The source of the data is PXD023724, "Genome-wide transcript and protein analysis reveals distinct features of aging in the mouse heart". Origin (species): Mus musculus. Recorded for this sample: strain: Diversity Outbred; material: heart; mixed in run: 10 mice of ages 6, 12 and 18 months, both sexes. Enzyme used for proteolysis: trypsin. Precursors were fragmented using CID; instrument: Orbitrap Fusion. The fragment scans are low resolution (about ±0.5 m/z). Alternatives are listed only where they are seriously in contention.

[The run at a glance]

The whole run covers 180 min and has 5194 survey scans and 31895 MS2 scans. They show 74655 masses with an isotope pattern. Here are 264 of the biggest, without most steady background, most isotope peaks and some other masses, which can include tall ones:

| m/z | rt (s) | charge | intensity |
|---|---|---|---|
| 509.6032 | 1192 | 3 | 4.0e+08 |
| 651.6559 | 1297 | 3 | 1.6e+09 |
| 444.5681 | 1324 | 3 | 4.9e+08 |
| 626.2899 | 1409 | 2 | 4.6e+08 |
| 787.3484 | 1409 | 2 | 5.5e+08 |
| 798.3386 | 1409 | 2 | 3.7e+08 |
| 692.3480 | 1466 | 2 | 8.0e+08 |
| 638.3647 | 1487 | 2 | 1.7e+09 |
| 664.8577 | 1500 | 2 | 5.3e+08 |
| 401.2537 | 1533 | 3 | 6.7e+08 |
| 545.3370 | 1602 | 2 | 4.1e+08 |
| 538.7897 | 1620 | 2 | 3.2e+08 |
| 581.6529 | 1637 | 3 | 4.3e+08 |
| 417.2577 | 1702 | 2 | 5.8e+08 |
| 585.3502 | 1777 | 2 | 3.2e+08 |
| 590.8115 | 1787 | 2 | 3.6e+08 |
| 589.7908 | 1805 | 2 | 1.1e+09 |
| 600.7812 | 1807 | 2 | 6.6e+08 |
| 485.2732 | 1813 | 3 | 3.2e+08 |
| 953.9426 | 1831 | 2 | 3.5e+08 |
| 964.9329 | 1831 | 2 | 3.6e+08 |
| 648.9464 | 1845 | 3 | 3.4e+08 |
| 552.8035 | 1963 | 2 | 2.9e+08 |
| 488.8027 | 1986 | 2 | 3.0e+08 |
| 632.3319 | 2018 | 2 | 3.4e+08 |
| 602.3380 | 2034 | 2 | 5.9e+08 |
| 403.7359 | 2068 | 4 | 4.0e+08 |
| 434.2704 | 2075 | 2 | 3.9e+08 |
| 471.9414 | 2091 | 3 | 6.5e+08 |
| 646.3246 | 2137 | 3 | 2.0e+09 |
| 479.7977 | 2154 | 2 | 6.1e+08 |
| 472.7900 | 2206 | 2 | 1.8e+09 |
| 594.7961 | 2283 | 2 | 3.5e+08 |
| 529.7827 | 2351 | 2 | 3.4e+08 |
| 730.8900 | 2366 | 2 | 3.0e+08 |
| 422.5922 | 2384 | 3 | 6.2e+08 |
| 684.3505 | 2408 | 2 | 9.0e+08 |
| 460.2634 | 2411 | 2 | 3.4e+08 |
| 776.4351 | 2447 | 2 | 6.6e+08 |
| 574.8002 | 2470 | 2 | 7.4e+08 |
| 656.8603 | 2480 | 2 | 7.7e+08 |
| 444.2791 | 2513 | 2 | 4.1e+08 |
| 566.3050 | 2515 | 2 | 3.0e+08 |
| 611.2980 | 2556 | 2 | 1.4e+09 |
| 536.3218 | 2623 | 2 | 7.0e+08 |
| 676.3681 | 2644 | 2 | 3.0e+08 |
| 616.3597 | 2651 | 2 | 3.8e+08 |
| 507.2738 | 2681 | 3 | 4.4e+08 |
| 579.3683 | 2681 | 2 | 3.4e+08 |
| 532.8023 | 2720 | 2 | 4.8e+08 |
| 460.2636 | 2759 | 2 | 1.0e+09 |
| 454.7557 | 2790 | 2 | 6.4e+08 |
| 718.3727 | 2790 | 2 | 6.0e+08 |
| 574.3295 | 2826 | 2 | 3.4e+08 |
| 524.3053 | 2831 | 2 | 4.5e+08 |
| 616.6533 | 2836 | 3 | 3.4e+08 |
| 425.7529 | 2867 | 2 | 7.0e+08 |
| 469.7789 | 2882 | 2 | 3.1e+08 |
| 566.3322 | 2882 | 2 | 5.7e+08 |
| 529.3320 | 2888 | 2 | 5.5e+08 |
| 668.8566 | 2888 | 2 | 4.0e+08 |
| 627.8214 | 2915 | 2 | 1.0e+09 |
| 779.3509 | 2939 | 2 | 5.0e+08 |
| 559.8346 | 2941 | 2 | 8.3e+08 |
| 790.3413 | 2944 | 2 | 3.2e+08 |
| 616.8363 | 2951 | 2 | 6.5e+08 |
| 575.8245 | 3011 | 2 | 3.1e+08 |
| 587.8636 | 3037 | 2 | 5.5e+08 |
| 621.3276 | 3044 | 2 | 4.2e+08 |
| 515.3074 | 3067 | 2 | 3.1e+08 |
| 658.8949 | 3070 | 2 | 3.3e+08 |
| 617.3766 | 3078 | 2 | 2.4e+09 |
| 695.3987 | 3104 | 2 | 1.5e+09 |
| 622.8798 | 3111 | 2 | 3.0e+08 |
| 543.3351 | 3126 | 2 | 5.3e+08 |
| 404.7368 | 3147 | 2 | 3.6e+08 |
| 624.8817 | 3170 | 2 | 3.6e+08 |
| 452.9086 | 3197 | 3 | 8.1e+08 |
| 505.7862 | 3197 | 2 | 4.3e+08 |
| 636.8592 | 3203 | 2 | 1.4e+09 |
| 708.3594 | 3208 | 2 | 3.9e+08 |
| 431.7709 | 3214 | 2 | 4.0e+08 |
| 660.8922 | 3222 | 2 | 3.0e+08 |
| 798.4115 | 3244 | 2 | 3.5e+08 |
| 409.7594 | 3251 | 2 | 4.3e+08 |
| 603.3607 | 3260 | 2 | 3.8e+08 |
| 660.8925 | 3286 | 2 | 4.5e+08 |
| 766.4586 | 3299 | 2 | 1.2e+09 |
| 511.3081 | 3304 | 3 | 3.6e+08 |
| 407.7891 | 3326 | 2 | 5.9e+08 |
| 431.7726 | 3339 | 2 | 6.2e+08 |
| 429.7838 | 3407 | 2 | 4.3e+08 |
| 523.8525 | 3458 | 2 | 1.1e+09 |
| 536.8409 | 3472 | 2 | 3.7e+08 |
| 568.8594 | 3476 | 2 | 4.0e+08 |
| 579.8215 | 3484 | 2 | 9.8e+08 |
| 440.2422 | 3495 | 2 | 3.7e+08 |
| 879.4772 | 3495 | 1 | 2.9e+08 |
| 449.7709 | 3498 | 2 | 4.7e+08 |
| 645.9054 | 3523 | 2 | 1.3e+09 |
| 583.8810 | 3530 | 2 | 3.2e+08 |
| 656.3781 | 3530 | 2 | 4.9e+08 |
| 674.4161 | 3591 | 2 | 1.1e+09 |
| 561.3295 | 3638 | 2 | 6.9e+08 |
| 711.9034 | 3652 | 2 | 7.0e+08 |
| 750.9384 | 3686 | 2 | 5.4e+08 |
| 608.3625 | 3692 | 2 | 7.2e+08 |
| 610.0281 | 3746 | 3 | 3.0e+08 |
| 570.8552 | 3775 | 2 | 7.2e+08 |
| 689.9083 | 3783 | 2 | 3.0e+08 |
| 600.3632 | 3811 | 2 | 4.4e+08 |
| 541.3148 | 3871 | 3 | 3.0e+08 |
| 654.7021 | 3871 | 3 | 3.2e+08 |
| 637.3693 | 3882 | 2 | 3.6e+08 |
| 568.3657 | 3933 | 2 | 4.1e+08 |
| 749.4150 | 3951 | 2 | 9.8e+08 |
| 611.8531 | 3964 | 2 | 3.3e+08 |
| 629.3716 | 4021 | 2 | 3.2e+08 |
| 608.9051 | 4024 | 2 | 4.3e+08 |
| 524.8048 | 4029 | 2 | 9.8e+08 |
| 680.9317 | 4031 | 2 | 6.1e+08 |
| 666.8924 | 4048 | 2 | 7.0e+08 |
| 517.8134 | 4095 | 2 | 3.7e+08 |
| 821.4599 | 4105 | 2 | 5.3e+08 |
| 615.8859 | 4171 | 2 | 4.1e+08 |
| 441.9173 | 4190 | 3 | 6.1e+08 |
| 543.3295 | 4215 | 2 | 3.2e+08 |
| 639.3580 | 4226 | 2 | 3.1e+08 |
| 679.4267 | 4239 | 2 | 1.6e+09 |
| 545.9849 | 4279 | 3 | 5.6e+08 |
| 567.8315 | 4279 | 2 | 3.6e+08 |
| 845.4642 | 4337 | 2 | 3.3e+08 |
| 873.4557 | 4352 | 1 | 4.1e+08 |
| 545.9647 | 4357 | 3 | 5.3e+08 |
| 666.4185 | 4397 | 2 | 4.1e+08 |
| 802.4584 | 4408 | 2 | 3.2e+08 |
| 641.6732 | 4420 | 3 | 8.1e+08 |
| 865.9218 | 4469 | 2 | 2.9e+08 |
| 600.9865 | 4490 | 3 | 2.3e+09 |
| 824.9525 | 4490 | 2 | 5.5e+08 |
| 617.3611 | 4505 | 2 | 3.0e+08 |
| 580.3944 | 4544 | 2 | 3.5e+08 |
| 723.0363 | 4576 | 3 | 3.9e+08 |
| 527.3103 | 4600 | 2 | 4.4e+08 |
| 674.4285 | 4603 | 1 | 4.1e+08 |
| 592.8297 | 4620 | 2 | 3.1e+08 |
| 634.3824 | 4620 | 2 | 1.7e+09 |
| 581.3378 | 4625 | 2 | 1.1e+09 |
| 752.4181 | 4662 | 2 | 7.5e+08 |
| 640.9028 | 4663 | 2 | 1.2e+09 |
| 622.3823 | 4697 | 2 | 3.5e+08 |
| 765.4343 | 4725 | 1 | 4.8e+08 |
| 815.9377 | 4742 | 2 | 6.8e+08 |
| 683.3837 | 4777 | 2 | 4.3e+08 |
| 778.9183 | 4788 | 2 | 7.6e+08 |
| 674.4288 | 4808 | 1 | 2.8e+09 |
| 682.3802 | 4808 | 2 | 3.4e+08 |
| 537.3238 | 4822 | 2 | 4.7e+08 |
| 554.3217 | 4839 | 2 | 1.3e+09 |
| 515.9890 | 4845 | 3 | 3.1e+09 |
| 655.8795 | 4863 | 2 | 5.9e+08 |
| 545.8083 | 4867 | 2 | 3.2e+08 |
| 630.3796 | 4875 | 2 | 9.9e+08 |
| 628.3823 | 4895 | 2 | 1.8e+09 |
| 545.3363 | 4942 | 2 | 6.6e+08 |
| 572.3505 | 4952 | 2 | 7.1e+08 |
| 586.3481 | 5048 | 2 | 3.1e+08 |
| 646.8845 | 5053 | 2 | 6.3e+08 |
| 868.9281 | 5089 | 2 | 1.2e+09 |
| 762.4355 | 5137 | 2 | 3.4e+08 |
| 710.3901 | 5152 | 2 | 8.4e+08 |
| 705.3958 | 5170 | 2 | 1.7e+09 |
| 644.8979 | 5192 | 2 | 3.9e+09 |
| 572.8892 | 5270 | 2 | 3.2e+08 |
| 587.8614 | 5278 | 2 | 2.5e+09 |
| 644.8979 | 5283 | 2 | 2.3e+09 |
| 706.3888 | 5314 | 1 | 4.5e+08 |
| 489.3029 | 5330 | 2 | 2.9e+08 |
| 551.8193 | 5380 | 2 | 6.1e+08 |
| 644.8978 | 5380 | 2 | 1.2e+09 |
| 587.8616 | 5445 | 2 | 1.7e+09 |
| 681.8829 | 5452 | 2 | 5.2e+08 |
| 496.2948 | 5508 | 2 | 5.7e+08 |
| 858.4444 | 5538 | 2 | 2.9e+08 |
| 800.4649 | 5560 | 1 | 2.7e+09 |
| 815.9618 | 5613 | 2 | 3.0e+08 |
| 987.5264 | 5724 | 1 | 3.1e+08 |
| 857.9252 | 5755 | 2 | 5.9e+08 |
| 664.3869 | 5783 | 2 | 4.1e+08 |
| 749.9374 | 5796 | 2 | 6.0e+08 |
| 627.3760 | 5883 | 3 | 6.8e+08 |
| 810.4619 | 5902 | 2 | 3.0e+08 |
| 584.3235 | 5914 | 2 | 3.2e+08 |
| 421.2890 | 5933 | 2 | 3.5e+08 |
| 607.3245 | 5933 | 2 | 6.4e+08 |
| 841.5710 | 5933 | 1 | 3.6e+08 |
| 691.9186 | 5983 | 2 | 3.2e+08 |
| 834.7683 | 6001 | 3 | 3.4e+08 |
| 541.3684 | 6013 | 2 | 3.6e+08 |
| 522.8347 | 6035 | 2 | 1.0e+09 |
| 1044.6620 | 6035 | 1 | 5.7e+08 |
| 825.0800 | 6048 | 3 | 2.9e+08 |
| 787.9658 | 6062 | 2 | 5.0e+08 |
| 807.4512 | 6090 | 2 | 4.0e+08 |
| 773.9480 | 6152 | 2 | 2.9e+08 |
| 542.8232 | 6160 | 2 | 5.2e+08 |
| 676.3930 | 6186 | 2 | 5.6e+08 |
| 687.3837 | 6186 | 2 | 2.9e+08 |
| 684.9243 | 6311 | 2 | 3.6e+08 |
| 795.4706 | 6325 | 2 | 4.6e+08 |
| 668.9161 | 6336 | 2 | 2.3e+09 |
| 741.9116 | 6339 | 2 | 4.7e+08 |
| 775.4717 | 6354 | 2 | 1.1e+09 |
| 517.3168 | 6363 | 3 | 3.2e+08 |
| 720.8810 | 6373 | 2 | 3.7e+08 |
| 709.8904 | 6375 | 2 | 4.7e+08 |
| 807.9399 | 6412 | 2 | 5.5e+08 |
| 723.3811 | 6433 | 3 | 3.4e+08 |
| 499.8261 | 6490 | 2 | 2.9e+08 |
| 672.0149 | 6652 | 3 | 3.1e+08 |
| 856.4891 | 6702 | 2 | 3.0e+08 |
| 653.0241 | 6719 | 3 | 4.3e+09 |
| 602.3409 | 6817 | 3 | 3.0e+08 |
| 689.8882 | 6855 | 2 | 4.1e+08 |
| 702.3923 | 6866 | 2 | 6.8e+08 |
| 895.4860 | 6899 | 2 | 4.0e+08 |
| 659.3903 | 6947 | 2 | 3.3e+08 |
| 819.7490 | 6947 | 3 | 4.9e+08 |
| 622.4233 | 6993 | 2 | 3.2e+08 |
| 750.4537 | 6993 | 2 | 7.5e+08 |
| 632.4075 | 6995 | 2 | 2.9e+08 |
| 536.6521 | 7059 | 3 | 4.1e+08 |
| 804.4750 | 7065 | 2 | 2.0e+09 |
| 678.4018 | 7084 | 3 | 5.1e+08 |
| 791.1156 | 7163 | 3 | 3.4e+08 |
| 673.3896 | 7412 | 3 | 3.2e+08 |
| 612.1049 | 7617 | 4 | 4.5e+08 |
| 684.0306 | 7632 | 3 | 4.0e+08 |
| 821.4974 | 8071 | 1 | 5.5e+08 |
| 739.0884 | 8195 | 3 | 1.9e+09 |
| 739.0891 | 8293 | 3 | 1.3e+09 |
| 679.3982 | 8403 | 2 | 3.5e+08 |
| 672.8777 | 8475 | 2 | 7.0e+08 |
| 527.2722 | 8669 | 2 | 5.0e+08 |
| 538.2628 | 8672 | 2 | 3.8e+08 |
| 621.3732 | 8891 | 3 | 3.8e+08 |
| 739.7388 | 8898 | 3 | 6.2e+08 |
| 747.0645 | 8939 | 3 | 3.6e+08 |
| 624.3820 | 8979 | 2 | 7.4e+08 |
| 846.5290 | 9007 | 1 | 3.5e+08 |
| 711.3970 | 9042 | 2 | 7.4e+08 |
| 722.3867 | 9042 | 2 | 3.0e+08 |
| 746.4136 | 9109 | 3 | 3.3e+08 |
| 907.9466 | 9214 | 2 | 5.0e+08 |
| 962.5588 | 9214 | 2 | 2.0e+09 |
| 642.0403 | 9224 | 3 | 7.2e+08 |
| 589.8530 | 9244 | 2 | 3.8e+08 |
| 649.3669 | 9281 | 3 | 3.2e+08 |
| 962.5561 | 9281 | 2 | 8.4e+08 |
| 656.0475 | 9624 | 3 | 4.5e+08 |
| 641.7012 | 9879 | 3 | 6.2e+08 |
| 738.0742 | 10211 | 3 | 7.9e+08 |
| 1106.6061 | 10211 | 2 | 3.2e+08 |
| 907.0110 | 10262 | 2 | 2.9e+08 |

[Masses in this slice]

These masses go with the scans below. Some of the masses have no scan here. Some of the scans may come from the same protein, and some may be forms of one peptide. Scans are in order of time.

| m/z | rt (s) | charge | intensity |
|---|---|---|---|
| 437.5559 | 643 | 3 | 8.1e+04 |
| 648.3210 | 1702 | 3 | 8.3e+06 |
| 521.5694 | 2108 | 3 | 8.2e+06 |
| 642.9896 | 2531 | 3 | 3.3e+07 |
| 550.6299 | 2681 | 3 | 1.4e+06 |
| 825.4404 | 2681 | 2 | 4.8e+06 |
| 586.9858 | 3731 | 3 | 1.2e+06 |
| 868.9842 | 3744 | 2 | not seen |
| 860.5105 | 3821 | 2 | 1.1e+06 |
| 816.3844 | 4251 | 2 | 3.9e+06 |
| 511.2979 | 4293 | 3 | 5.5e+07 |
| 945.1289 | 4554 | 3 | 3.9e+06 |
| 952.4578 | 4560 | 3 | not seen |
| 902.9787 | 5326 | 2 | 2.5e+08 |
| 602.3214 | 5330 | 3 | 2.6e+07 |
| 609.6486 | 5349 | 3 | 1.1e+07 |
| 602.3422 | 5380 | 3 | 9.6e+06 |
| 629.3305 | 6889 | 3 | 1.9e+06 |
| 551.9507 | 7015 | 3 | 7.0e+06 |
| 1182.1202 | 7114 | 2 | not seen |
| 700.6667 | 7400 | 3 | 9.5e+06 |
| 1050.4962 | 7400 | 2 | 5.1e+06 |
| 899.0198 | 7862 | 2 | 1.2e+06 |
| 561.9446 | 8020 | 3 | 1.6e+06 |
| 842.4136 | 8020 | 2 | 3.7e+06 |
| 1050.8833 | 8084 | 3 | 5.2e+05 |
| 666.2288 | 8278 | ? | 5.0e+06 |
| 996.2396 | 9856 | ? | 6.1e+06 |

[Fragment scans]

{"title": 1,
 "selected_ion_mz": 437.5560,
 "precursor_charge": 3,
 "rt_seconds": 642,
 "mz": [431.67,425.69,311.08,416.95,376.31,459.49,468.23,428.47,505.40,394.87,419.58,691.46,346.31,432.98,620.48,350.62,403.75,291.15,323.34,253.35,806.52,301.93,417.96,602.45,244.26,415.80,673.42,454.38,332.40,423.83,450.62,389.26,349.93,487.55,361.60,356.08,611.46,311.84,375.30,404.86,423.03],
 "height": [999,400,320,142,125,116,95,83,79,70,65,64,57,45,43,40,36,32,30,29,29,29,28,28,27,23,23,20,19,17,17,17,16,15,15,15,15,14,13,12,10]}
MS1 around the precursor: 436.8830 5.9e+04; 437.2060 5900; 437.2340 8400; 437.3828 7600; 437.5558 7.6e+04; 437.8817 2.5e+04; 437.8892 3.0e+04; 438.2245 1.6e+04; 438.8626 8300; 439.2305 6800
Marked peaks: 376.31 y1 +K[+229.1629], 505.40 y2 +E, 253.35 y2++, 620.48 y3 +D, 311.08 y3++, 691.46 b6, 346.31 b6++, 806.52 b7 +D, 403.75 b7++, 468.23 b8++ +E, 602.45 y3-H2O, 673.42 b6-H2O, 459.49 b8-H2O++, 431.67 prec-H2O+++
Hits:
1. RFNDGTDEK[+229.1629]: 99%
Protein: ATP synthase F(1) complex subunit alpha, mitochondrial (Atp5f1a, Q03265)

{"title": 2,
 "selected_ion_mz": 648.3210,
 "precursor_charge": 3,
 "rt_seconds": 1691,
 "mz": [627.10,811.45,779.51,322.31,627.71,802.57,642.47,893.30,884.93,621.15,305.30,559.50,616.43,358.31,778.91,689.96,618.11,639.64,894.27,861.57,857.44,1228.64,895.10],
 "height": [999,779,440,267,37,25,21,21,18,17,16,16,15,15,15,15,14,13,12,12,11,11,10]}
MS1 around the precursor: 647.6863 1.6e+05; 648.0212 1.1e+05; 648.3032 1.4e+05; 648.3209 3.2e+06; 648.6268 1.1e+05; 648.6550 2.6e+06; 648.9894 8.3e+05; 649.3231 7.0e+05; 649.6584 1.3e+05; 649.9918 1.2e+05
Marked peaks: 322.31 y2 +FR, 1228.64 y12, 811.45 b14++, 802.57 b14-H2O++, 642.47 prec-H2O+++
Hits:
1. [+229.1629]-SLERPSSSASM[+15.9949]AGDFR: 90%
Protein: Sorbin and SH3 domain-containing protein 2 (Sorbs2, Q3UTJ2)

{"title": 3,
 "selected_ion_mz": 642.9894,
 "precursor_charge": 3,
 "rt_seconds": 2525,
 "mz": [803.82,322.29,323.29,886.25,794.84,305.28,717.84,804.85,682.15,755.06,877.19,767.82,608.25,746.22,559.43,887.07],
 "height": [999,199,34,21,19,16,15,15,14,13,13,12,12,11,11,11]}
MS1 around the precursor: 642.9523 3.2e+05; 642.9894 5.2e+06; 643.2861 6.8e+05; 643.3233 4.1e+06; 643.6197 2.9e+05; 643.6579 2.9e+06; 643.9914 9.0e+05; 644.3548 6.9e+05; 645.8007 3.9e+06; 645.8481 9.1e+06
Marked peaks: 322.29 y2 +FR, 803.82 b14++
Hits:
1. [+229.1629]-SLERPSSSASMAGDFR: 90%
Protein: Sorbin and SH3 domain-containing protein 2 (Sorbs2, Q3UTJ2)

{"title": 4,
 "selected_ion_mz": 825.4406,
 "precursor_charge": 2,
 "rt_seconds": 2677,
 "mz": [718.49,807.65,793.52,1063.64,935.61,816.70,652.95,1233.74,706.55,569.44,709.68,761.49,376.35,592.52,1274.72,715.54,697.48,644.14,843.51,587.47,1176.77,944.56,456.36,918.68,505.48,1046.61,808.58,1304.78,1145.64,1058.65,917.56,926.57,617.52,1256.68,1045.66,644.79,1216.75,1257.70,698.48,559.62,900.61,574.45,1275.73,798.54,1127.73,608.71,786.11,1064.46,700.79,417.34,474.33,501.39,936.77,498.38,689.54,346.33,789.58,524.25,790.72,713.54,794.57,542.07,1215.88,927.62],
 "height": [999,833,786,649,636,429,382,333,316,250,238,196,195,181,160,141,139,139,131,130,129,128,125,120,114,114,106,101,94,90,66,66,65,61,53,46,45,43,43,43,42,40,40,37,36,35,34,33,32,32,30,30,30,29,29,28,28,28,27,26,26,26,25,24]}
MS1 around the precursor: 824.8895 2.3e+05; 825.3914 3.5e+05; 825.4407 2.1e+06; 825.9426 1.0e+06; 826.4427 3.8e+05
Marked peaks: 376.35 y1 +K[+229.1629], 505.48 y2 +E, 592.52 y3 +S, 706.55 y4 +N, 807.65 y5 +T, 935.61 y6 +Q, 1063.64 y7 +Q, 1176.77 y8 +L, 1233.74 y9 +G, 617.52 y9++, 1304.78 y10 +A, 652.95 y10++, 718.49 y11++ +M, 346.33 b3 +TIM, 417.34 b4 +A, 474.33 b5 +G, 587.47 b6 +L, 715.54 b7 +Q, 843.51 b8 +Q, 944.56 b9 +T, 1058.65 b10 +N, 1145.64 b11 +S, 1274.72 b12 +E, 574.45 y3-H2O, 689.54 y4-NH3, 789.58 y5-H2O, 917.56 y6-H2O, 918.68 y6-NH3, 1045.66 y7-H2O, 1046.61 y7-NH3, 1215.88 y9-H2O, 1216.75 y9-NH3, 644.14 y10-H2O++, 709.68 y11-H2O++, 456.36 b5-H2O, 569.44 b6-H2O, 697.48 b7-H2O, 926.57 b9-H2O, 1127.73 b11-H2O, 1256.68 b12-H2O, 816.70 prec-H2O++, 808.58 y5 isotope, 936.77 y6 isotope, 1064.46 y7 isotope, 1275.73 b12 isotope
Hits:
1. TIMAGLQQTNSEK[+229.1629]: 99%
Protein: Dystrophin (Dmd, P11531)

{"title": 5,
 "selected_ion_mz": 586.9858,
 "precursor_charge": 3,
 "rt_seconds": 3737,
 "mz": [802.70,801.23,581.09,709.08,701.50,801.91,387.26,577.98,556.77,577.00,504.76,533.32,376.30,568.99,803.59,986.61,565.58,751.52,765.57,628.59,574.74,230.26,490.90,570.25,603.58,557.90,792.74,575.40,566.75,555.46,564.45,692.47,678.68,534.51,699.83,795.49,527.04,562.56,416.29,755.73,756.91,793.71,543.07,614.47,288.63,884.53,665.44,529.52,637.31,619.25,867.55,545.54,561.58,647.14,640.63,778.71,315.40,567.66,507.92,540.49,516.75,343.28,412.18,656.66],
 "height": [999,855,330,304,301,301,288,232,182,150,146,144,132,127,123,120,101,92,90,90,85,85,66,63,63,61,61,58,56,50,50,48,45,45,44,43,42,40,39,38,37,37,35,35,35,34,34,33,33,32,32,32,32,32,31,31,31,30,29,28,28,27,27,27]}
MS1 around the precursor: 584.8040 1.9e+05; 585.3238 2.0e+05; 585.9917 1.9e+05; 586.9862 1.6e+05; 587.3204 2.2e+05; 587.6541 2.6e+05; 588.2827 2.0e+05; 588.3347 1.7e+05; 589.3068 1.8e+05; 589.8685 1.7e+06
Marked peaks: 376.30 y1 +K[+229.1629], 751.52 y4 +SC[+57.0215]Q, 665.44 y9++, 709.08 y10++ +S, 343.28 b1 +[+229.1629]-L, 628.59 b9++, 315.40 a1, 581.09 prec-H2O+++
Hits:
1. [+229.1629]-LSSQLVESC[+57.0215]QK[+229.1629] plus a sodium ion in place of a proton (+21.982 Da), site not determined: 90%
Protein: Dystrophin (Dmd, P11531)

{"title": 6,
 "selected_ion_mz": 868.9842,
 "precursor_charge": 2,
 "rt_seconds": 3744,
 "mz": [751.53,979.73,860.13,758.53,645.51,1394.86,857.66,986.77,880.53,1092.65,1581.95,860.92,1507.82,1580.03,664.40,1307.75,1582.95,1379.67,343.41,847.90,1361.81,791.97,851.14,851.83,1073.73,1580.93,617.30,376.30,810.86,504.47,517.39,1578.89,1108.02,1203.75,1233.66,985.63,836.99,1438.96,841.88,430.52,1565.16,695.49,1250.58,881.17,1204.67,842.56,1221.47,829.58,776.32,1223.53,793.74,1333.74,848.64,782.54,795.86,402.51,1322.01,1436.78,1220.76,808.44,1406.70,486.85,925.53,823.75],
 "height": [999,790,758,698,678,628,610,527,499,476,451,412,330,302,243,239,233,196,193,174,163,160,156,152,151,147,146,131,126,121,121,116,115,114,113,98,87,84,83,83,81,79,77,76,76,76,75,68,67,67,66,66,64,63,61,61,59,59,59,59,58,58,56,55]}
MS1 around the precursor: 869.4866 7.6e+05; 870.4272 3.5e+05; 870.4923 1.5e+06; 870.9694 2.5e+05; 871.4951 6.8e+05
Against scan 5, the neutral mass is about 21.98 Da lighter. Recurring here: that scan's b1, y1 and y4.
Marked peaks: 376.30 y1 +K[+229.1629], 504.47 y2 +Q, 664.40 y3 +C[+57.0215], 751.53 y4 +S, 880.53 y5 +E, 979.73 y6 +V, 1092.65 y7 +L, 1220.76 y8 +Q, 1307.75 y9 +S, 1394.86 y10 +S, 343.41 b1 +[+229.1629]-L, 430.52 b2 +S, 517.39 b3 +S, 645.51 b4 +Q, 758.53 b5 +L, 857.66 b6 +V, 986.77 b7 +E, 1073.73 b8 +S, 1233.66 b9 +C[+57.0215], 1361.81 b10 +Q, 1203.75 y8-NH3, 402.51 a2, 829.58 a6, 1333.74 a10, 860.13 prec-H2O++, 1204.67 y8-NH3 isotope
Hits:
1. [+229.1629]-LSSQLVESC[+57.0215]QK[+229.1629]: 99%
Protein: Dystrophin (Dmd, P11531)

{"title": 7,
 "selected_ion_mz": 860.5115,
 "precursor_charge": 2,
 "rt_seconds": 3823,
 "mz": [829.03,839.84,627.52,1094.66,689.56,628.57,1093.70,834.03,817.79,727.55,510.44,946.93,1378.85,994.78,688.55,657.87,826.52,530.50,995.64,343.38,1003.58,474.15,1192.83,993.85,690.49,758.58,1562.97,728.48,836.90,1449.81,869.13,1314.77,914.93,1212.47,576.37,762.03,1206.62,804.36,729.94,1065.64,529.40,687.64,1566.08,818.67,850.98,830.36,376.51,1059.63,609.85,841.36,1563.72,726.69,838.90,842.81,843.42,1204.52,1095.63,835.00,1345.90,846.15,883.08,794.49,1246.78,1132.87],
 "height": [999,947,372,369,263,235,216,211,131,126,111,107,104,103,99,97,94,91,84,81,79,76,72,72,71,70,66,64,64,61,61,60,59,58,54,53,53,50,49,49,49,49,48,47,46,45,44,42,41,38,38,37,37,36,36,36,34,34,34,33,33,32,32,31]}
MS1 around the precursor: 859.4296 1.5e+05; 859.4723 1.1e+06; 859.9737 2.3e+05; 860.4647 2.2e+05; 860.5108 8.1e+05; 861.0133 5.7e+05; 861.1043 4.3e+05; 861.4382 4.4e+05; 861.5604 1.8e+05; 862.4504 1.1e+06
Marked peaks: 376.51 y1 +K[+229.1629], 530.50 y3 +GP, 627.52 y4 +P, 726.69 y5 +V, 839.84 y6 +L, 993.85 y8 +PG, 1094.66 y9 +T, 529.40 b3 +[+229.1629]-ANN, 727.55 b5 +PT, 994.78 b8 +PGL, 1093.70 b9 +V, 728.48 b5 isotope, 1095.63 y9 isotope
Hits:
1. [+229.1629]-ANNPTPGLVPGPK[+229.1629]: 95%
Protein: Ecto-ADP-ribosyltransferase 3 (Art3, Q8R2G4)

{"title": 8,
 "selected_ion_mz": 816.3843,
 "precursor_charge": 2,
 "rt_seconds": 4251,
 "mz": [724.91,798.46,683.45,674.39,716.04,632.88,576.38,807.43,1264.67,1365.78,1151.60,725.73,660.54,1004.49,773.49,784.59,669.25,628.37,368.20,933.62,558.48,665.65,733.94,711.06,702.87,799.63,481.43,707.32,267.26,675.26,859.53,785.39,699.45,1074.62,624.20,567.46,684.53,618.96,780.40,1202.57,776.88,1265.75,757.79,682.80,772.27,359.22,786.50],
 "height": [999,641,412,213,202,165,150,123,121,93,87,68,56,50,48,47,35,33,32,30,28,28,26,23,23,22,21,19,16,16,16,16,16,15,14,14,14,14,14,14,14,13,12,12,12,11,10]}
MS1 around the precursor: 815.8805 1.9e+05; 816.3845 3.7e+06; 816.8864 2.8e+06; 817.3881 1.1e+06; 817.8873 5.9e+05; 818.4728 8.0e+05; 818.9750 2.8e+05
Marked peaks: 267.26 y2 +TF, 368.20 y3 +T, 481.43 y4 +L, 628.37 y5 +M[+15.9949], 558.48 b3 +[+229.1629]-EAQ, 773.49 b5 +NT, 933.62 b6 +C[+57.0215], 1004.49 b7 +A, 1151.60 b8 +M[+15.9949], 1264.67 b9 +L, 1365.78 b10 +T, 807.43 prec-H2O++, 1265.75 b9 isotope
Hits:
1. [+229.1629]-EAQNTC[+57.0215]AM[+15.9949]LTTF: 90%
Protein: Dihydrolipoyllysine-residue succinyltransferase component of 2-oxoglutarate dehydrogenase complex, mitochondrial (Dlst, Q9D2G2)

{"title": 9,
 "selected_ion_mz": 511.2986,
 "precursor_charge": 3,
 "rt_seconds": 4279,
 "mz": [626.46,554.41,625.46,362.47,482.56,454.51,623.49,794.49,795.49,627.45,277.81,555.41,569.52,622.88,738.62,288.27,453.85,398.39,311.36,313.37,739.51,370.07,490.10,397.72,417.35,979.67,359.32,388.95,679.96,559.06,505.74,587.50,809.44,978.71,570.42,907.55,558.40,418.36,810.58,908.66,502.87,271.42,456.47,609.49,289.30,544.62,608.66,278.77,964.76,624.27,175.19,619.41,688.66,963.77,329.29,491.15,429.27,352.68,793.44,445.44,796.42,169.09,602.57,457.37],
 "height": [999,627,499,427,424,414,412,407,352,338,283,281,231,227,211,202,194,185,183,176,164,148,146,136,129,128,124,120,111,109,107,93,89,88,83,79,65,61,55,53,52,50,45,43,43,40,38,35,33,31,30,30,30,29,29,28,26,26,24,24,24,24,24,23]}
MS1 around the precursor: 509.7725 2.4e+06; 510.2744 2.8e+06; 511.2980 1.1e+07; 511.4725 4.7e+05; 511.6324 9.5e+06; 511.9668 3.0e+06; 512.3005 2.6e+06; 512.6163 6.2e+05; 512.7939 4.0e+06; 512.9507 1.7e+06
Marked peaks: 175.19 y1 +R, 288.27 y2 +L, 417.35 y3 +E, 554.41 y4 +H, 277.81 y4++, 625.46 y5 +A, 313.37 y5++, 738.62 y6 +L, 370.07 y6++, 809.44 y7 +A, 453.85 y8++ +P, 963.77 y9 +G, 482.56 y9++, 587.50 y11++ +PL, 359.32 b1 +[+229.1629]-E, 456.47 b2 +P, 569.52 b3 +L, 626.46 b4 +G, 362.47 b5++ +P, 794.49 b6 +A, 397.72 b6++, 907.55 b7 +L, 454.51 b7++, 978.71 b8 +A, 490.10 b8++, 558.40 b9++ +H, 622.88 b10++ +E, 388.95 b6-H2O++, 505.74 prec-H2O+++, 555.41 y4 isotope, 570.42 b3 isotope, 627.45 b4 isotope, 810.58 y7 isotope, 908.66 b7 isotope
Hits:
1. [+229.1629]-EPLGPALAHELR: 99%
Protein: Methanethiol oxidase (Selenbp1, P17563) (or a close relative)

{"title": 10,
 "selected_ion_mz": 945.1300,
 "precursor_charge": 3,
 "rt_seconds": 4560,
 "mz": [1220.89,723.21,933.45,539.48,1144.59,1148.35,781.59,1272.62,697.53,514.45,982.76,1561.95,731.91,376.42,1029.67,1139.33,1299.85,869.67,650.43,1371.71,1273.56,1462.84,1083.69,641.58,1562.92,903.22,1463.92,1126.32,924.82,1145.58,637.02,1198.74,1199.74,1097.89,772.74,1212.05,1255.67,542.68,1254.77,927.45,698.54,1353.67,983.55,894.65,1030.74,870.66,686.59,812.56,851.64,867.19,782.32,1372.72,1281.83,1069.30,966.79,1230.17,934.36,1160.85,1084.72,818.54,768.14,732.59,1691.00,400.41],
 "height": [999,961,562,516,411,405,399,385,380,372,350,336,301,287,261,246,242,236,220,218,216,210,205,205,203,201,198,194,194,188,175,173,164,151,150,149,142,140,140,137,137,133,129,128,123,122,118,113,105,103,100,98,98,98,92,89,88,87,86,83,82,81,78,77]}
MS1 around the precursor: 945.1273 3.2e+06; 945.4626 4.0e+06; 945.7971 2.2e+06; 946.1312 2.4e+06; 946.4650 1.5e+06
Marked peaks: 376.42 y1 +K[+229.1629], 539.48 y2 +Y, 697.53 y4 +GT, 812.56 y5 +D, 1029.67 y7 +C[+57.0215]G, 1144.59 y8 +D, 1272.62 y9 +Q, 637.02 y9++, 1371.71 y10 +V, 686.59 y10++, 768.14 y11++ +Y, 818.54 y12++ +T, 1160.85 y19++, 400.41 b2 +[+229.1629]-VA, 514.45 b3 +N, 982.76 b8, 1083.69 b9 +T, 1198.74 b10 +D, 1299.85 b11 +T, 650.43 b11++, 1462.84 b12 +Y, 731.91 b12++, 1561.95 b13 +V, 781.59 b13++, 903.22 b15++ +QD, 1069.30 b18++ +C[+57.0215]GD, 1097.89 b19++ +G, 1148.35 b20++ +T, 1254.77 y9-H2O, 1255.67 y9-NH3, 1353.67 y10-H2O, 867.19 y13-H2O++, 1281.83 b11-H2O, 641.58 b11-H2O++, 723.21 b12-H2O++, 772.74 b13-H2O++, 1139.33 b20-H2O++, 1220.89 b21-H2O++, 851.64 b7-H2O or y6-H2O, 869.67 y6 or b7, 1030.74 y7 isotope, 1084.72 b9 isotope, 1145.58 y8 isotope, 1199.74 b10 isotope, 1273.56 y9 isotope, 1372.72 y10 isotope, 1463.92 b12 isotope, 1562.92 b13 isotope
Hits:
1. [+229.1629]-VANPSGNLTDTYVQDC[+57.0215]GDGTYK[+229.1629]: 99%
Protein: Filamin-A (Flna, Q8BTM8)

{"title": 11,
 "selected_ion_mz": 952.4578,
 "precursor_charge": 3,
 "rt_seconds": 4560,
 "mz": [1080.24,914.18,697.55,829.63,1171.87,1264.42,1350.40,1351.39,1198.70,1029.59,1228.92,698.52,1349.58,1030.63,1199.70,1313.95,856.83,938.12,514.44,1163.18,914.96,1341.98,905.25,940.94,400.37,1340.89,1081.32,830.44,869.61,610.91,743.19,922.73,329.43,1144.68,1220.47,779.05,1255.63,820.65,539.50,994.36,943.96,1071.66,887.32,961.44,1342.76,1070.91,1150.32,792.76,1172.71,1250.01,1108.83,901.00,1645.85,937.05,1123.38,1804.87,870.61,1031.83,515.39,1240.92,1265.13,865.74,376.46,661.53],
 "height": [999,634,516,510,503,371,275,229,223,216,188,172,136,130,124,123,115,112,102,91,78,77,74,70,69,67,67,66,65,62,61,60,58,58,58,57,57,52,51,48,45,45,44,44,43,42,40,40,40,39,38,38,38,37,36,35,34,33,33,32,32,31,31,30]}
Marked peaks: -
Hits: not identified

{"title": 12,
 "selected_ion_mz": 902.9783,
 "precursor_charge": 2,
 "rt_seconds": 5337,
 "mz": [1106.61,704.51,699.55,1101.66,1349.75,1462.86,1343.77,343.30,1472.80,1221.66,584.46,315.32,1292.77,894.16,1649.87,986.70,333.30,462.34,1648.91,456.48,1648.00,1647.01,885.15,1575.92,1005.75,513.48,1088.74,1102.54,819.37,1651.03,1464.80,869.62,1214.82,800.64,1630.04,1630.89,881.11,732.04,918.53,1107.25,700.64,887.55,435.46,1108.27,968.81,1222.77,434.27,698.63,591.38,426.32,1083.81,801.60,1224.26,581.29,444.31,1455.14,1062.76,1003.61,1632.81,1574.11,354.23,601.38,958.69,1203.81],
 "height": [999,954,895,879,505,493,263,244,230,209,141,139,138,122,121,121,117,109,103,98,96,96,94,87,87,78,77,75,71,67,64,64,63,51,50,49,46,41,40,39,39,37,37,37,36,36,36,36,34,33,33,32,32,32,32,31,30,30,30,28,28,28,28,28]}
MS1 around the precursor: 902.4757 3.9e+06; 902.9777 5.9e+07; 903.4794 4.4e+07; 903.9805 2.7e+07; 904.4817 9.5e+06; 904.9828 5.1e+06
Marked peaks: 333.30 y3 +TGR, 462.34 y4 +E, 591.38 y5 +E, 704.51 y6 +L, 819.37 y7 +D, 918.53 y8 +V, 1005.75 y9 +S, 1106.61 y10 +T, 1221.66 y11 +D, 1292.77 y12 +A, 1349.75 y13 +G, 1462.86 y14 +L, 732.04 y14++, 343.30 b1 +[+229.1629]-I, 456.48 b2 +L, 513.48 b3 +G, 584.46 b4 +A, 699.55 b5 +D, 800.64 b6 +T, 887.55 b7 +S, 986.70 b8 +V, 1101.66 b9 +D, 1214.82 b10 +L, 1343.77 b11 +E, 1472.80 b12 +E, 444.31 y4-H2O, 1088.74 y10-H2O, 869.62 b7-H2O, 968.81 b8-H2O, 1083.81 b9-H2O, 958.69 a8, 315.32 a1 or y3-H2O, 894.16 prec-H2O++, 700.64 b5 isotope, 1102.54 b9 isotope, 1222.77 y11 isotope
Hits:
1. [+229.1629]-ILGADTSVDLEETGR: 99%
Protein: ATP synthase F(1) complex subunit alpha, mitochondrial (Atp5f1a, Q03265)

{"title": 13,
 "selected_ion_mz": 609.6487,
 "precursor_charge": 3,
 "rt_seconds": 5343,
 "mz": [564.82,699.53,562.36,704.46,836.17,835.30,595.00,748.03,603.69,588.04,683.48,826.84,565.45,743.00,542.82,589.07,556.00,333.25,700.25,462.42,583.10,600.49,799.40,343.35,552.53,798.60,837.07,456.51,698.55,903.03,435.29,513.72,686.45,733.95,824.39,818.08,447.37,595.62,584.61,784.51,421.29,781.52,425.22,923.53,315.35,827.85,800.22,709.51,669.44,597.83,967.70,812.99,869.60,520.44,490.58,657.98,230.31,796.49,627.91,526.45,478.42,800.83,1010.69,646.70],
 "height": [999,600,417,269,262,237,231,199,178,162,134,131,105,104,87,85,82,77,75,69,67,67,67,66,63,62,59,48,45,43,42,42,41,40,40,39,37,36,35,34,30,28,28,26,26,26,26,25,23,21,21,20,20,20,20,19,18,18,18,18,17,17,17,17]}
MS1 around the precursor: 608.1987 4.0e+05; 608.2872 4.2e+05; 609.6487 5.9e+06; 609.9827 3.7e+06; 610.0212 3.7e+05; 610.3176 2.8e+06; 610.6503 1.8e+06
Against scan 12, this peptide measures about 21.98 Da heavier. Shared peaks include scan 12's b1, b2, b4, b5 and y3. Shifted by that mass, divided by the ion's charge: that scan's y14++ to 743.00.
Marked peaks: 333.25 y3 +TGR, 421.29 y7++, 564.82 y10++ +TSV, 686.45 y13++ +GAD, 743.00 y14++ +L, 343.35 b1 +[+229.1629]-I, 456.51 b2 +L, 584.61 b4 +GA, 699.53 b5 +D, 683.48 b11++, 748.03 b12++ +E, 798.60 b13++ +T, 826.84 b14++ +G, 556.00 y10-H2O++, 603.69 prec-H2O+++
Hits:
1. [+229.1629]-ILGADTSVDLEETGR + a sodium ion in place of a proton (+21.982 Da) (site open): 90%
Protein: ATP synthase F(1) complex subunit alpha, mitochondrial (Atp5f1a, Q03265)

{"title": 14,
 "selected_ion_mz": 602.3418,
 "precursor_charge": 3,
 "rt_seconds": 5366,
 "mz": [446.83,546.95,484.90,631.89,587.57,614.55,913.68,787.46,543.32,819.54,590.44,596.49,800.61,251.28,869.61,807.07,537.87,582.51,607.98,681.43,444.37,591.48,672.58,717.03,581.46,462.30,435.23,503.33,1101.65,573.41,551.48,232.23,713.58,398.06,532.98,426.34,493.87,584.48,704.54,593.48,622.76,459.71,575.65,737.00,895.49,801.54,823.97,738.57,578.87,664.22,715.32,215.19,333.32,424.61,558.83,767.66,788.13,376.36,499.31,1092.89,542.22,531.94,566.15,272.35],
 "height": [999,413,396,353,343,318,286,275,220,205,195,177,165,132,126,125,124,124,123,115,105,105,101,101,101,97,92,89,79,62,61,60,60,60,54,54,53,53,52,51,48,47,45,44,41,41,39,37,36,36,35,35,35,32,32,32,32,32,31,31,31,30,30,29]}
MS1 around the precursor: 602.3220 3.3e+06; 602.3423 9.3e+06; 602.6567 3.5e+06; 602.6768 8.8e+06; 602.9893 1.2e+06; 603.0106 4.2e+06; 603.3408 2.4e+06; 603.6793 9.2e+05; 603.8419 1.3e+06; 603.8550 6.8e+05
Marked peaks: 444.37 y4, 543.32 y5 +V, 614.55 y6 +A, 713.58 y7 +V, 800.61 y8 +S, 913.68 y9 +I, 251.28 b2++ +[+229.1629]-RD, 446.83 b5++ +YID, 503.33 b6++ +I, 546.95 b7++ +S, 631.89 b9++ +VA, 681.43 b10++ +V, 717.03 b11++ +A, 767.66 b12++ +T, 426.34 y4-H2O, 537.87 b7-H2O++, 587.57 b8-H2O++, 672.58 b10-H2O++, 807.07 b13-H2O++, 801.54 y8 isotope
Hits:
1. [+229.1629]-RDYIDISVAVATPR: 99%
Protein: Dihydrolipoyllysine-residue succinyltransferase component of 2-oxoglutarate dehydrogenase complex, mitochondrial (Dlst, Q9D2G2)

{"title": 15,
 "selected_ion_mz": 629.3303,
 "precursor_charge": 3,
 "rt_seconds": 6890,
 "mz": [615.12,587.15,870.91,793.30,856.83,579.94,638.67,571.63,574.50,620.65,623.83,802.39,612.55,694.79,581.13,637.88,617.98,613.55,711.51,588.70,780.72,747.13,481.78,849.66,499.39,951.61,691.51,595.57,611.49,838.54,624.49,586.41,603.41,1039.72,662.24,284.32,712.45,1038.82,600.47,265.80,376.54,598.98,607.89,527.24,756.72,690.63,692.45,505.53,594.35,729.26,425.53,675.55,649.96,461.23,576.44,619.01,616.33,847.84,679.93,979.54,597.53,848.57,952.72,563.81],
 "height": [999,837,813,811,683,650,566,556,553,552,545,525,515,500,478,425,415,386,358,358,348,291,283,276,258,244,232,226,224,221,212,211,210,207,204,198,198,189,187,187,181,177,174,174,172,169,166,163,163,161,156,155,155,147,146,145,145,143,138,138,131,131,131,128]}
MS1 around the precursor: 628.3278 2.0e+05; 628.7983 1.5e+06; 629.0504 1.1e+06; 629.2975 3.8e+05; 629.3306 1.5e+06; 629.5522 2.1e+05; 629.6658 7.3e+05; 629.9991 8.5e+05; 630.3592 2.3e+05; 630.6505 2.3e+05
Marked peaks: 284.32 y2 +HQ, 499.39 y4 +SQ, 612.55 y5 +I, 711.51 y6 +V, 848.57 y7 +H, 461.23 y12+++, 620.65 b3 +[+229.1629]-FEN, 691.51 b4 +A, 838.54 b5 +F, 951.61 b6 +L, 1038.82 b7 +S, 588.70 b8++ +H, 637.88 b9++ +V, 694.79 b10++ +I, 802.39 b12++ +SQ, 870.91 b13++ +H, 603.41 b3-NH3, 729.26 b11-H2O++, 623.83 prec-H2O+++, 712.45 y6 isotope, 952.72 b6 isotope
Hits:
1. [+229.1629]-FENAFLSHVISQHQ: 99%
Protein: ATP synthase F(1) complex subunit alpha, mitochondrial (Atp5f1a, Q03265)

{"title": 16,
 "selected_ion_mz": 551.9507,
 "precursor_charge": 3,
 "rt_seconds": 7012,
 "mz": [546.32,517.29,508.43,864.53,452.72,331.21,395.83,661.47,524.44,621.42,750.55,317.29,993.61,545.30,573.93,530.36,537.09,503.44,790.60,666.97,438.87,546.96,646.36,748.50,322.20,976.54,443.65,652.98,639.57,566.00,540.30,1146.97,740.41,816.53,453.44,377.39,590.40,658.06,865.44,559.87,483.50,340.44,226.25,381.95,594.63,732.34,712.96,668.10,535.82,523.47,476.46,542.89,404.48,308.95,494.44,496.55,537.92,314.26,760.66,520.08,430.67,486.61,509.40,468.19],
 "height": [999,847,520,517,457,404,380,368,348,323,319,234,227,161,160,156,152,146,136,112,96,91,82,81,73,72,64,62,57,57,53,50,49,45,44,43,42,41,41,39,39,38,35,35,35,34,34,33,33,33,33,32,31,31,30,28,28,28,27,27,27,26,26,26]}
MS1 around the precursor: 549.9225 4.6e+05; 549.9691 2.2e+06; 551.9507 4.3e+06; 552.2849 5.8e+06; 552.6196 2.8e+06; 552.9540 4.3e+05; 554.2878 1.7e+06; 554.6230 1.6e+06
Marked peaks: 508.43 y3 +WFR, 621.42 y4 +L, 750.55 y5 +E, 864.53 y6 +N, 993.61 y7 +E, 566.00 y8++ +H, 639.57 y9++ +F, 377.39 b1 +[+229.1629]-F, 524.44 b2 +F, 661.47 b3 +H, 331.21 b3++, 790.60 b4 +E, 395.83 b4++, 452.72 b5++ +N, 517.29 b6++ +E, 573.93 b7++ +L, 666.97 b8++ +W, 740.41 b9++ +F, 976.54 y7-NH3, 546.32 prec-H2O+++, 509.40 y3 isotope, 865.44 y6 isotope
Hits:
1. [+229.1629]-FFHENELWFR: 99%
Protein: Coagulation factor XII (F12, Q80YC5)

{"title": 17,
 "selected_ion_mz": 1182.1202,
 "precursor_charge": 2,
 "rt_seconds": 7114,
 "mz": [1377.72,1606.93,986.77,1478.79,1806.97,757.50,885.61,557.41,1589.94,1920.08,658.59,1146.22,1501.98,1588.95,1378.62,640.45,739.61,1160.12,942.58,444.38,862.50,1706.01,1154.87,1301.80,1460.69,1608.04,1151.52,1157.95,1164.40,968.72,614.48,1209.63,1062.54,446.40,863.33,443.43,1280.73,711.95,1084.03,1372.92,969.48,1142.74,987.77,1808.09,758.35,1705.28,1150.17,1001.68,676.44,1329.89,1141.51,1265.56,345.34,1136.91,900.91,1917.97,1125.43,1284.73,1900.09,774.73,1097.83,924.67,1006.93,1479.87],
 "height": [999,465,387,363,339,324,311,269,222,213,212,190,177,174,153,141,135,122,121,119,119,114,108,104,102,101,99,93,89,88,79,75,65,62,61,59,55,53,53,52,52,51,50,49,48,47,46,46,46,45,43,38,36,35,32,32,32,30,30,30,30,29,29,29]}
Marked peaks: 446.40 y4, 676.44 y6 +TE, 862.50 y8 +SV, 1062.54 y10 +AE, 1209.63 y11 +F, 1280.73 y12 +A, 1377.72 y13 +P, 1478.79 y14 +T, 1606.93 y15 +Q, 1706.01 y16 +V, 1806.97 y17 +T, 1920.08 y18 +I, 345.34 b1 +[+229.1629]-D, 444.38 b2 +V, 557.41 b3 +I, 658.59 b4 +T, 757.50 b5 +V, 885.61 b6 +Q, 986.77 b7 +T, 1154.87 b9 +PA, 1301.80 b10 +F, 1372.92 b11 +A, 1501.98 b12 +E, 1588.95 b13 +S, 1917.97 b16 +VTE, 1589.94 y15-NH3, 640.45 b4-H2O, 739.61 b5-H2O, 968.72 b7-H2O, 1284.73 b10-NH3, 1900.09 b16-H2O, 758.35 b5 isotope, 863.33 y8 isotope, 987.77 b7 isotope, 1378.62 y13 isotope, 1479.87 y14 isotope, 1608.04 y15 isotope, 1808.09 y17 isotope
Hits:
1. [+229.1629]-DVITVQTPAFAESVTEGDVR: 99%
Protein: Dihydrolipoyllysine-residue succinyltransferase component of 2-oxoglutarate dehydrogenase complex, mitochondrial (Dlst, Q9D2G2)

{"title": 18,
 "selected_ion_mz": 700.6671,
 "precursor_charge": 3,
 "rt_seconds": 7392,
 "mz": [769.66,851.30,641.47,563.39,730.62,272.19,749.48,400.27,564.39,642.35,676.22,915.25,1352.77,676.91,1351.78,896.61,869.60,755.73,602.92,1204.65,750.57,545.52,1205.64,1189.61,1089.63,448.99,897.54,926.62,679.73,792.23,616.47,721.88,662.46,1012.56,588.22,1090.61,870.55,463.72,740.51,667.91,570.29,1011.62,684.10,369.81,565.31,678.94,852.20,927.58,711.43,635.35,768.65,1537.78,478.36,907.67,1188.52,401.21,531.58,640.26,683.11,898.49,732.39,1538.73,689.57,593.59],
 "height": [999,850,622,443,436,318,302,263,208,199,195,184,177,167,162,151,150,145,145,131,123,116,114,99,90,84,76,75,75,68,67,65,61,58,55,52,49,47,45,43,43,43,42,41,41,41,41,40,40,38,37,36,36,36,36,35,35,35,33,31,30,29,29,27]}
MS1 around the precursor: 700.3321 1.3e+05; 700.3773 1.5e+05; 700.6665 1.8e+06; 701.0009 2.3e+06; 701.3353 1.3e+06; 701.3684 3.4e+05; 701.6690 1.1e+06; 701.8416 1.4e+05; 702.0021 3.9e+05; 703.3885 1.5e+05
Marked peaks: 272.19 y2 +PR, 400.27 y3 +Q, 563.39 y4 +Y, 749.48 y5 +W, 896.61 y6 +F, 448.99 y6++, 1011.62 y7 +D, 616.47 y9++ +GY, 730.62 y11++ +PM, 570.29 b4, 641.47 b5 +A, 869.60 b7 +PM, 926.62 b8 +G, 1089.63 b9 +Y, 545.52 b9++, 1204.65 b10 +D, 602.92 b10++, 1351.78 b11 +F, 676.22 b11++, 1537.78 b12 +W, 769.66 b12++, 851.30 b13++ +Y, 915.25 b14++ +Q, 732.39 y5-NH3, 401.21 y3 isotope, 564.39 y4 isotope, 642.35 b5 isotope, 750.57 y5 isotope, 870.55 b7 isotope, 897.54 y6 isotope, 927.58 b8 isotope, 1090.61 b9 isotope, 1205.64 b10 isotope, 1538.73 b12 isotope
Hits:
1. [+229.1629]-PGDAAPMGYDFWYQPR: 99%
Protein: Methanethiol oxidase (Selenbp1, P17563)

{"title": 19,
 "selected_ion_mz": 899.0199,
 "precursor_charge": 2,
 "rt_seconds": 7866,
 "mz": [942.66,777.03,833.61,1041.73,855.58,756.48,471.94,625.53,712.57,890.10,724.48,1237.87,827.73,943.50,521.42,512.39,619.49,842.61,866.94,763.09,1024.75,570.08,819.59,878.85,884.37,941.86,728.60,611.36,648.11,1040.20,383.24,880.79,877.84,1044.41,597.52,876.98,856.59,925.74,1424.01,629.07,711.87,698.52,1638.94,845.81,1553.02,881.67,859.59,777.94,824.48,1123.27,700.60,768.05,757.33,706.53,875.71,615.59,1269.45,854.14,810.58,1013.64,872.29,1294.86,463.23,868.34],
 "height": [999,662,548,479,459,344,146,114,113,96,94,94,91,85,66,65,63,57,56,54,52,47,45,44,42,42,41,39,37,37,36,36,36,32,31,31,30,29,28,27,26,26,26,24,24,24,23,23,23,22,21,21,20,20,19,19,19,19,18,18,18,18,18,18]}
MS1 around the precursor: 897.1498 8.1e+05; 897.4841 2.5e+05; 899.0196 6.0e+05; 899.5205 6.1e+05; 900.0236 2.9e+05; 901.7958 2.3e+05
Marked peaks: 756.48 y7, 855.58 y8 +V, 728.60 b5, 827.73 b6 +V, 942.66 b7 +D, 471.94 b7++, 1041.73 b8 +V, 521.42 b8++, 1237.87 b10 +PV, 619.49 b10++, 1294.86 b11 +G, 1424.01 b12 +E, 712.57 b12++, 1553.02 b13 +E, 777.03 b13++, 833.61 b14++ +L, 597.52 b4-H2O, 810.58 b6-NH3, 925.74 b7-NH3, 1024.75 b8-NH3, 700.60 a5, 890.10 prec-H2O++, 757.33 y7 isotope, 856.59 y8 isotope, 943.50 b7 isotope
Hits:
1. [+229.1629]-RTGAIVDVPVGEELL: 99%
Protein: ATP synthase F(1) complex subunit alpha, mitochondrial (Atp5f1a, Q03265)

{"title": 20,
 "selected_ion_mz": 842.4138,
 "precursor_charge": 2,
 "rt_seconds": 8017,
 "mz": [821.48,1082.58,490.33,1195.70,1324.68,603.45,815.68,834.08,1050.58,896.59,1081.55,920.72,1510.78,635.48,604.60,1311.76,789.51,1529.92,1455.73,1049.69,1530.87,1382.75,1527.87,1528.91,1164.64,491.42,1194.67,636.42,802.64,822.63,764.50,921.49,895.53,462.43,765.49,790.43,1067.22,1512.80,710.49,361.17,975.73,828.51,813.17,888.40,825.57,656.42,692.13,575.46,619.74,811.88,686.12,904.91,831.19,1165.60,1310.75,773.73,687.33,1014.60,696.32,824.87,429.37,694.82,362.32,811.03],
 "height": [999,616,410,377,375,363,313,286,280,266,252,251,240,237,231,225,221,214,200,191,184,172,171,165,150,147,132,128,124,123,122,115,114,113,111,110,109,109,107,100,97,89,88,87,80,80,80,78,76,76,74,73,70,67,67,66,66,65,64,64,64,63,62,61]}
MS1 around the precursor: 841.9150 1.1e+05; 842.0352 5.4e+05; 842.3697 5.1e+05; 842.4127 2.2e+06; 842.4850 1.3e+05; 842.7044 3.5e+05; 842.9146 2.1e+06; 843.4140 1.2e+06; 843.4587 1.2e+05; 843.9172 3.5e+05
Marked peaks: 635.48 y5, 764.50 y6 +E, 895.53 y7 +M, 1081.55 y8 +W, 1194.67 y9 +I, 361.17 b1 +[+229.1629]-M, 490.33 b2 +E, 603.45 b3 +I, 789.51 b4 +W, 1049.69 b6 +ME, 1310.75 b8 +NF, 462.43 a2, 575.46 a3, 491.42 b2 isotope, 636.42 y5 isotope, 790.43 b4 isotope
Hits:
1. [+229.1629]-MEIWMENFAQR: 99%
Protein: Dystrophin (Dmd, P11531)

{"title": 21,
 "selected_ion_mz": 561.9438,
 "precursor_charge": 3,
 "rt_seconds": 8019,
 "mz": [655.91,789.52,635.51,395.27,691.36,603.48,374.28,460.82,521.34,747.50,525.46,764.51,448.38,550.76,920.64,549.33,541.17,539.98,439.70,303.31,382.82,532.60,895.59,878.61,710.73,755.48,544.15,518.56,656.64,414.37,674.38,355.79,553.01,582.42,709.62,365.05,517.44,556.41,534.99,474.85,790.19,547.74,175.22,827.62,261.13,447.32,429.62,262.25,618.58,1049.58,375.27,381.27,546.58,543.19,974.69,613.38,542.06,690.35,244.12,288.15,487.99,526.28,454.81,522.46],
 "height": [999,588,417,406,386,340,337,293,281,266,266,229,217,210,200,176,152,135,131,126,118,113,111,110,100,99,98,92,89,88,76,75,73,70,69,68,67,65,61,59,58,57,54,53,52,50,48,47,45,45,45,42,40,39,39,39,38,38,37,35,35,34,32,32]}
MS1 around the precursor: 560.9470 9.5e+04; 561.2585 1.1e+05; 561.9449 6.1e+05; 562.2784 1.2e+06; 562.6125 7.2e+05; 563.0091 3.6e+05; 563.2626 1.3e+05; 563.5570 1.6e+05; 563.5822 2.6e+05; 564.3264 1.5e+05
Same neutral mass as scan 20, in a different charge state and at about the same time. Recurring here: that scan's b3, b4, b6, y5, y6 and y7.
Marked peaks: 175.22 y1 +R, 303.31 y2 +Q, 374.28 y3 +A, 521.34 y4 +F, 635.51 y5 +N, 764.51 y6 +E, 382.82 y6++, 895.59 y7 +M, 448.38 y7++, 541.17 y8++ +W, 603.48 b3 +[+229.1629]-MEI, 789.52 b4 +W, 395.27 b4++, 920.64 b5 +M, 460.82 b5++, 1049.58 b6 +E, 525.46 b6++, 582.42 b7++ +N, 655.91 b8++ +F, 691.36 b9++ +A, 755.48 b10++ +Q, 532.60 y8-H2O++, 375.27 y3 isotope, 522.46 y4 isotope
Hits:
1. [+229.1629]-MEIWMENFAQR: 99%
Protein: Dystrophin (Dmd, P11531)

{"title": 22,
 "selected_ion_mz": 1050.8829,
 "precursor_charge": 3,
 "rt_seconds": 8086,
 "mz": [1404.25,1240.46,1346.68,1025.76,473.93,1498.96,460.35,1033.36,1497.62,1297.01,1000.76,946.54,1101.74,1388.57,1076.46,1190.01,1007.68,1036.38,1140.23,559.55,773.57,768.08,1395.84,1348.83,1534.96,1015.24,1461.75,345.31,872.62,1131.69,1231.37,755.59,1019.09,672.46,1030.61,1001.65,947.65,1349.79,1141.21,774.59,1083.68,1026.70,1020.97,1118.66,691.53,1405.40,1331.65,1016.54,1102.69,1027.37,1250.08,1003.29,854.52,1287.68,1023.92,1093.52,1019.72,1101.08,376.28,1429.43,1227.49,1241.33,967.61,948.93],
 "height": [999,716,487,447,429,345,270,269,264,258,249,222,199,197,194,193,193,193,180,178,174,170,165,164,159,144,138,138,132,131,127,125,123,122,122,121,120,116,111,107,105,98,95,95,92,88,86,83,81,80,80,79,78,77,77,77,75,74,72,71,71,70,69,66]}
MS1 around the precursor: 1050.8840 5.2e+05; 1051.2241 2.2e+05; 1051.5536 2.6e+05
Marked peaks: 376.28 y1 +K[+229.1629], 691.53 y3 +WE, 473.93 y5++ +VR, 1118.66 y7 +GD, 1348.83 y9 +TE, 1534.96 y11 +SV, 768.08 y11++, 1025.76 y16++, 1076.46 y17++ +T, 1140.23 y18++ +Q, 1190.01 y19++ +V, 1240.46 y20++ +T, 1297.01 y21++ +I, 1346.68 y22++ +V, 345.31 b1 +[+229.1629]-N[+0.9840], 460.35 b2 +D, 559.55 b3 +V, 672.46 b4 +I, 773.57 b5 +T, 872.62 b6 +V, 1000.76 b7 +Q, 1101.74 b8 +T, 1388.57 b23++, 1287.68 y21-H2O++, 755.59 b5-H2O, 854.52 b6-H2O, 1083.68 b8-H2O, 774.59 b5 isotope, 1001.65 b7 isotope, 1102.69 b8 isotope, 1349.79 y9 isotope
Hits:
1. [+229.1629]-N[+0.9840]DVITVQTPAFAESVTEGDVRWEK[+229.1629]: 95%
Protein: Dihydrolipoyllysine-residue succinyltransferase component of 2-oxoglutarate dehydrogenase complex, mitochondrial (Dlst, Q9D2G2)

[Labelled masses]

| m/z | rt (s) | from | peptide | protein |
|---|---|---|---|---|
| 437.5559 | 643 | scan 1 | RFNDGTDEK[+229.1629] | Atp5f1a |
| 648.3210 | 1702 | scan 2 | [+229.1629]-SLERPSSSASM[+15.9949]AGDFR | Sorbs2 |
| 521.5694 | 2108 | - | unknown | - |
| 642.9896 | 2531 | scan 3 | [+229.1629]-SLERPSSSASMAGDFR | Sorbs2 |
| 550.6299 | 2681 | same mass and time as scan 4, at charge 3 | TIMAGLQQTNSEK[+229.1629] | Dmd |
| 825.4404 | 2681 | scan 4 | TIMAGLQQTNSEK[+229.1629] | Dmd |
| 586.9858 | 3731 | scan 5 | [+229.1629]-LSSQLVESC[+57.0215]QK[+229.1629] and a sodium ion in place of a proton (+21.982 Da), position not fixed by the fragments | Dmd |
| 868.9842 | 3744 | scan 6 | [+229.1629]-LSSQLVESC[+57.0215]QK[+229.1629] | Dmd |
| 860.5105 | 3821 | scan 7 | [+229.1629]-ANNPTPGLVPGPK[+229.1629] | Art3 |
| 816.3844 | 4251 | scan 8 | [+229.1629]-EAQNTC[+57.0215]AM[+15.9949]LTTF | Dlst |
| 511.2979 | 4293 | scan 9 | [+229.1629]-EPLGPALAHELR | Selenbp1 (or a close relative) |
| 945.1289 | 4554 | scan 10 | [+229.1629]-VANPSGNLTDTYVQDC[+57.0215]GDGTYK[+229.1629] | Flna |
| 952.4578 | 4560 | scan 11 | unknown | - |
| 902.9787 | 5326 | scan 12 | [+229.1629]-ILGADTSVDLEETGR | Atp5f1a |
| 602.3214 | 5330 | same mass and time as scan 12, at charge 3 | [+229.1629]-ILGADTSVDLEETGR | Atp5f1a |
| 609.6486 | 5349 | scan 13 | [+229.1629]-ILGADTSVDLEETGR + a sodium ion in place of a proton (+21.982 Da) (site open) | Atp5f1a |
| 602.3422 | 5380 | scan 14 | [+229.1629]-RDYIDISVAVATPR | Dlst |
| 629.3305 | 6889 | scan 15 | [+229.1629]-FENAFLSHVISQHQ | Atp5f1a |
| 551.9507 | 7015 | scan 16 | [+229.1629]-FFHENELWFR | F12 |
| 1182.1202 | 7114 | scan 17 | [+229.1629]-DVITVQTPAFAESVTEGDVR | Dlst |
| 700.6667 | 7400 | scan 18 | [+229.1629]-PGDAAPMGYDFWYQPR | Selenbp1 |
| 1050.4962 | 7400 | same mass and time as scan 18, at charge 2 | [+229.1629]-PGDAAPMGYDFWYQPR | Selenbp1 |
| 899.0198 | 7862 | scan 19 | [+229.1629]-RTGAIVDVPVGEELL | Atp5f1a |
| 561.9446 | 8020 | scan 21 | [+229.1629]-MEIWMENFAQR | Dmd |
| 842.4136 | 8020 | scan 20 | [+229.1629]-MEIWMENFAQR | Dmd |
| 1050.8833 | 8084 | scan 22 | [+229.1629]-N[+0.9840]DVITVQTPAFAESVTEGDVRWEK[+229.1629] | Dlst |
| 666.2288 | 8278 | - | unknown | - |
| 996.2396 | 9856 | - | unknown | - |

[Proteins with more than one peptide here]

- Scans 1, 12, 13, 15 and 19: 4 peptides of ATP synthase F(1) complex subunit alpha, mitochondrial (Atp5f1a, Q03265). These scans cover residues 59-73, 133-147, 231-239 and 507-520 of its 553 residues.
- Scans 4, 5, 6, 20 and 21: 3 peptides of Dystrophin (Dmd, P11531). These scans cover residues 126-138, 642-652 and 1034-1044 of its 3678 residues.
- Scans 8, 14, 17 and 22: 4 peptides of Dihydrolipoyllysine-residue succinyltransferase component of 2-oxoglutarate dehydrogenase complex, mitochondrial (Dlst, Q9D2G2). These scans cover residues 69-92, 241-252 and 313-326 of its 454 residues.
- Scans 9 and 18: 2 peptides of Methanethiol oxidase (Selenbp1, P17563). These scans cover residues 180-195 and 449-460 of its 472 residues. 1 of the peptides could also come from a close relative.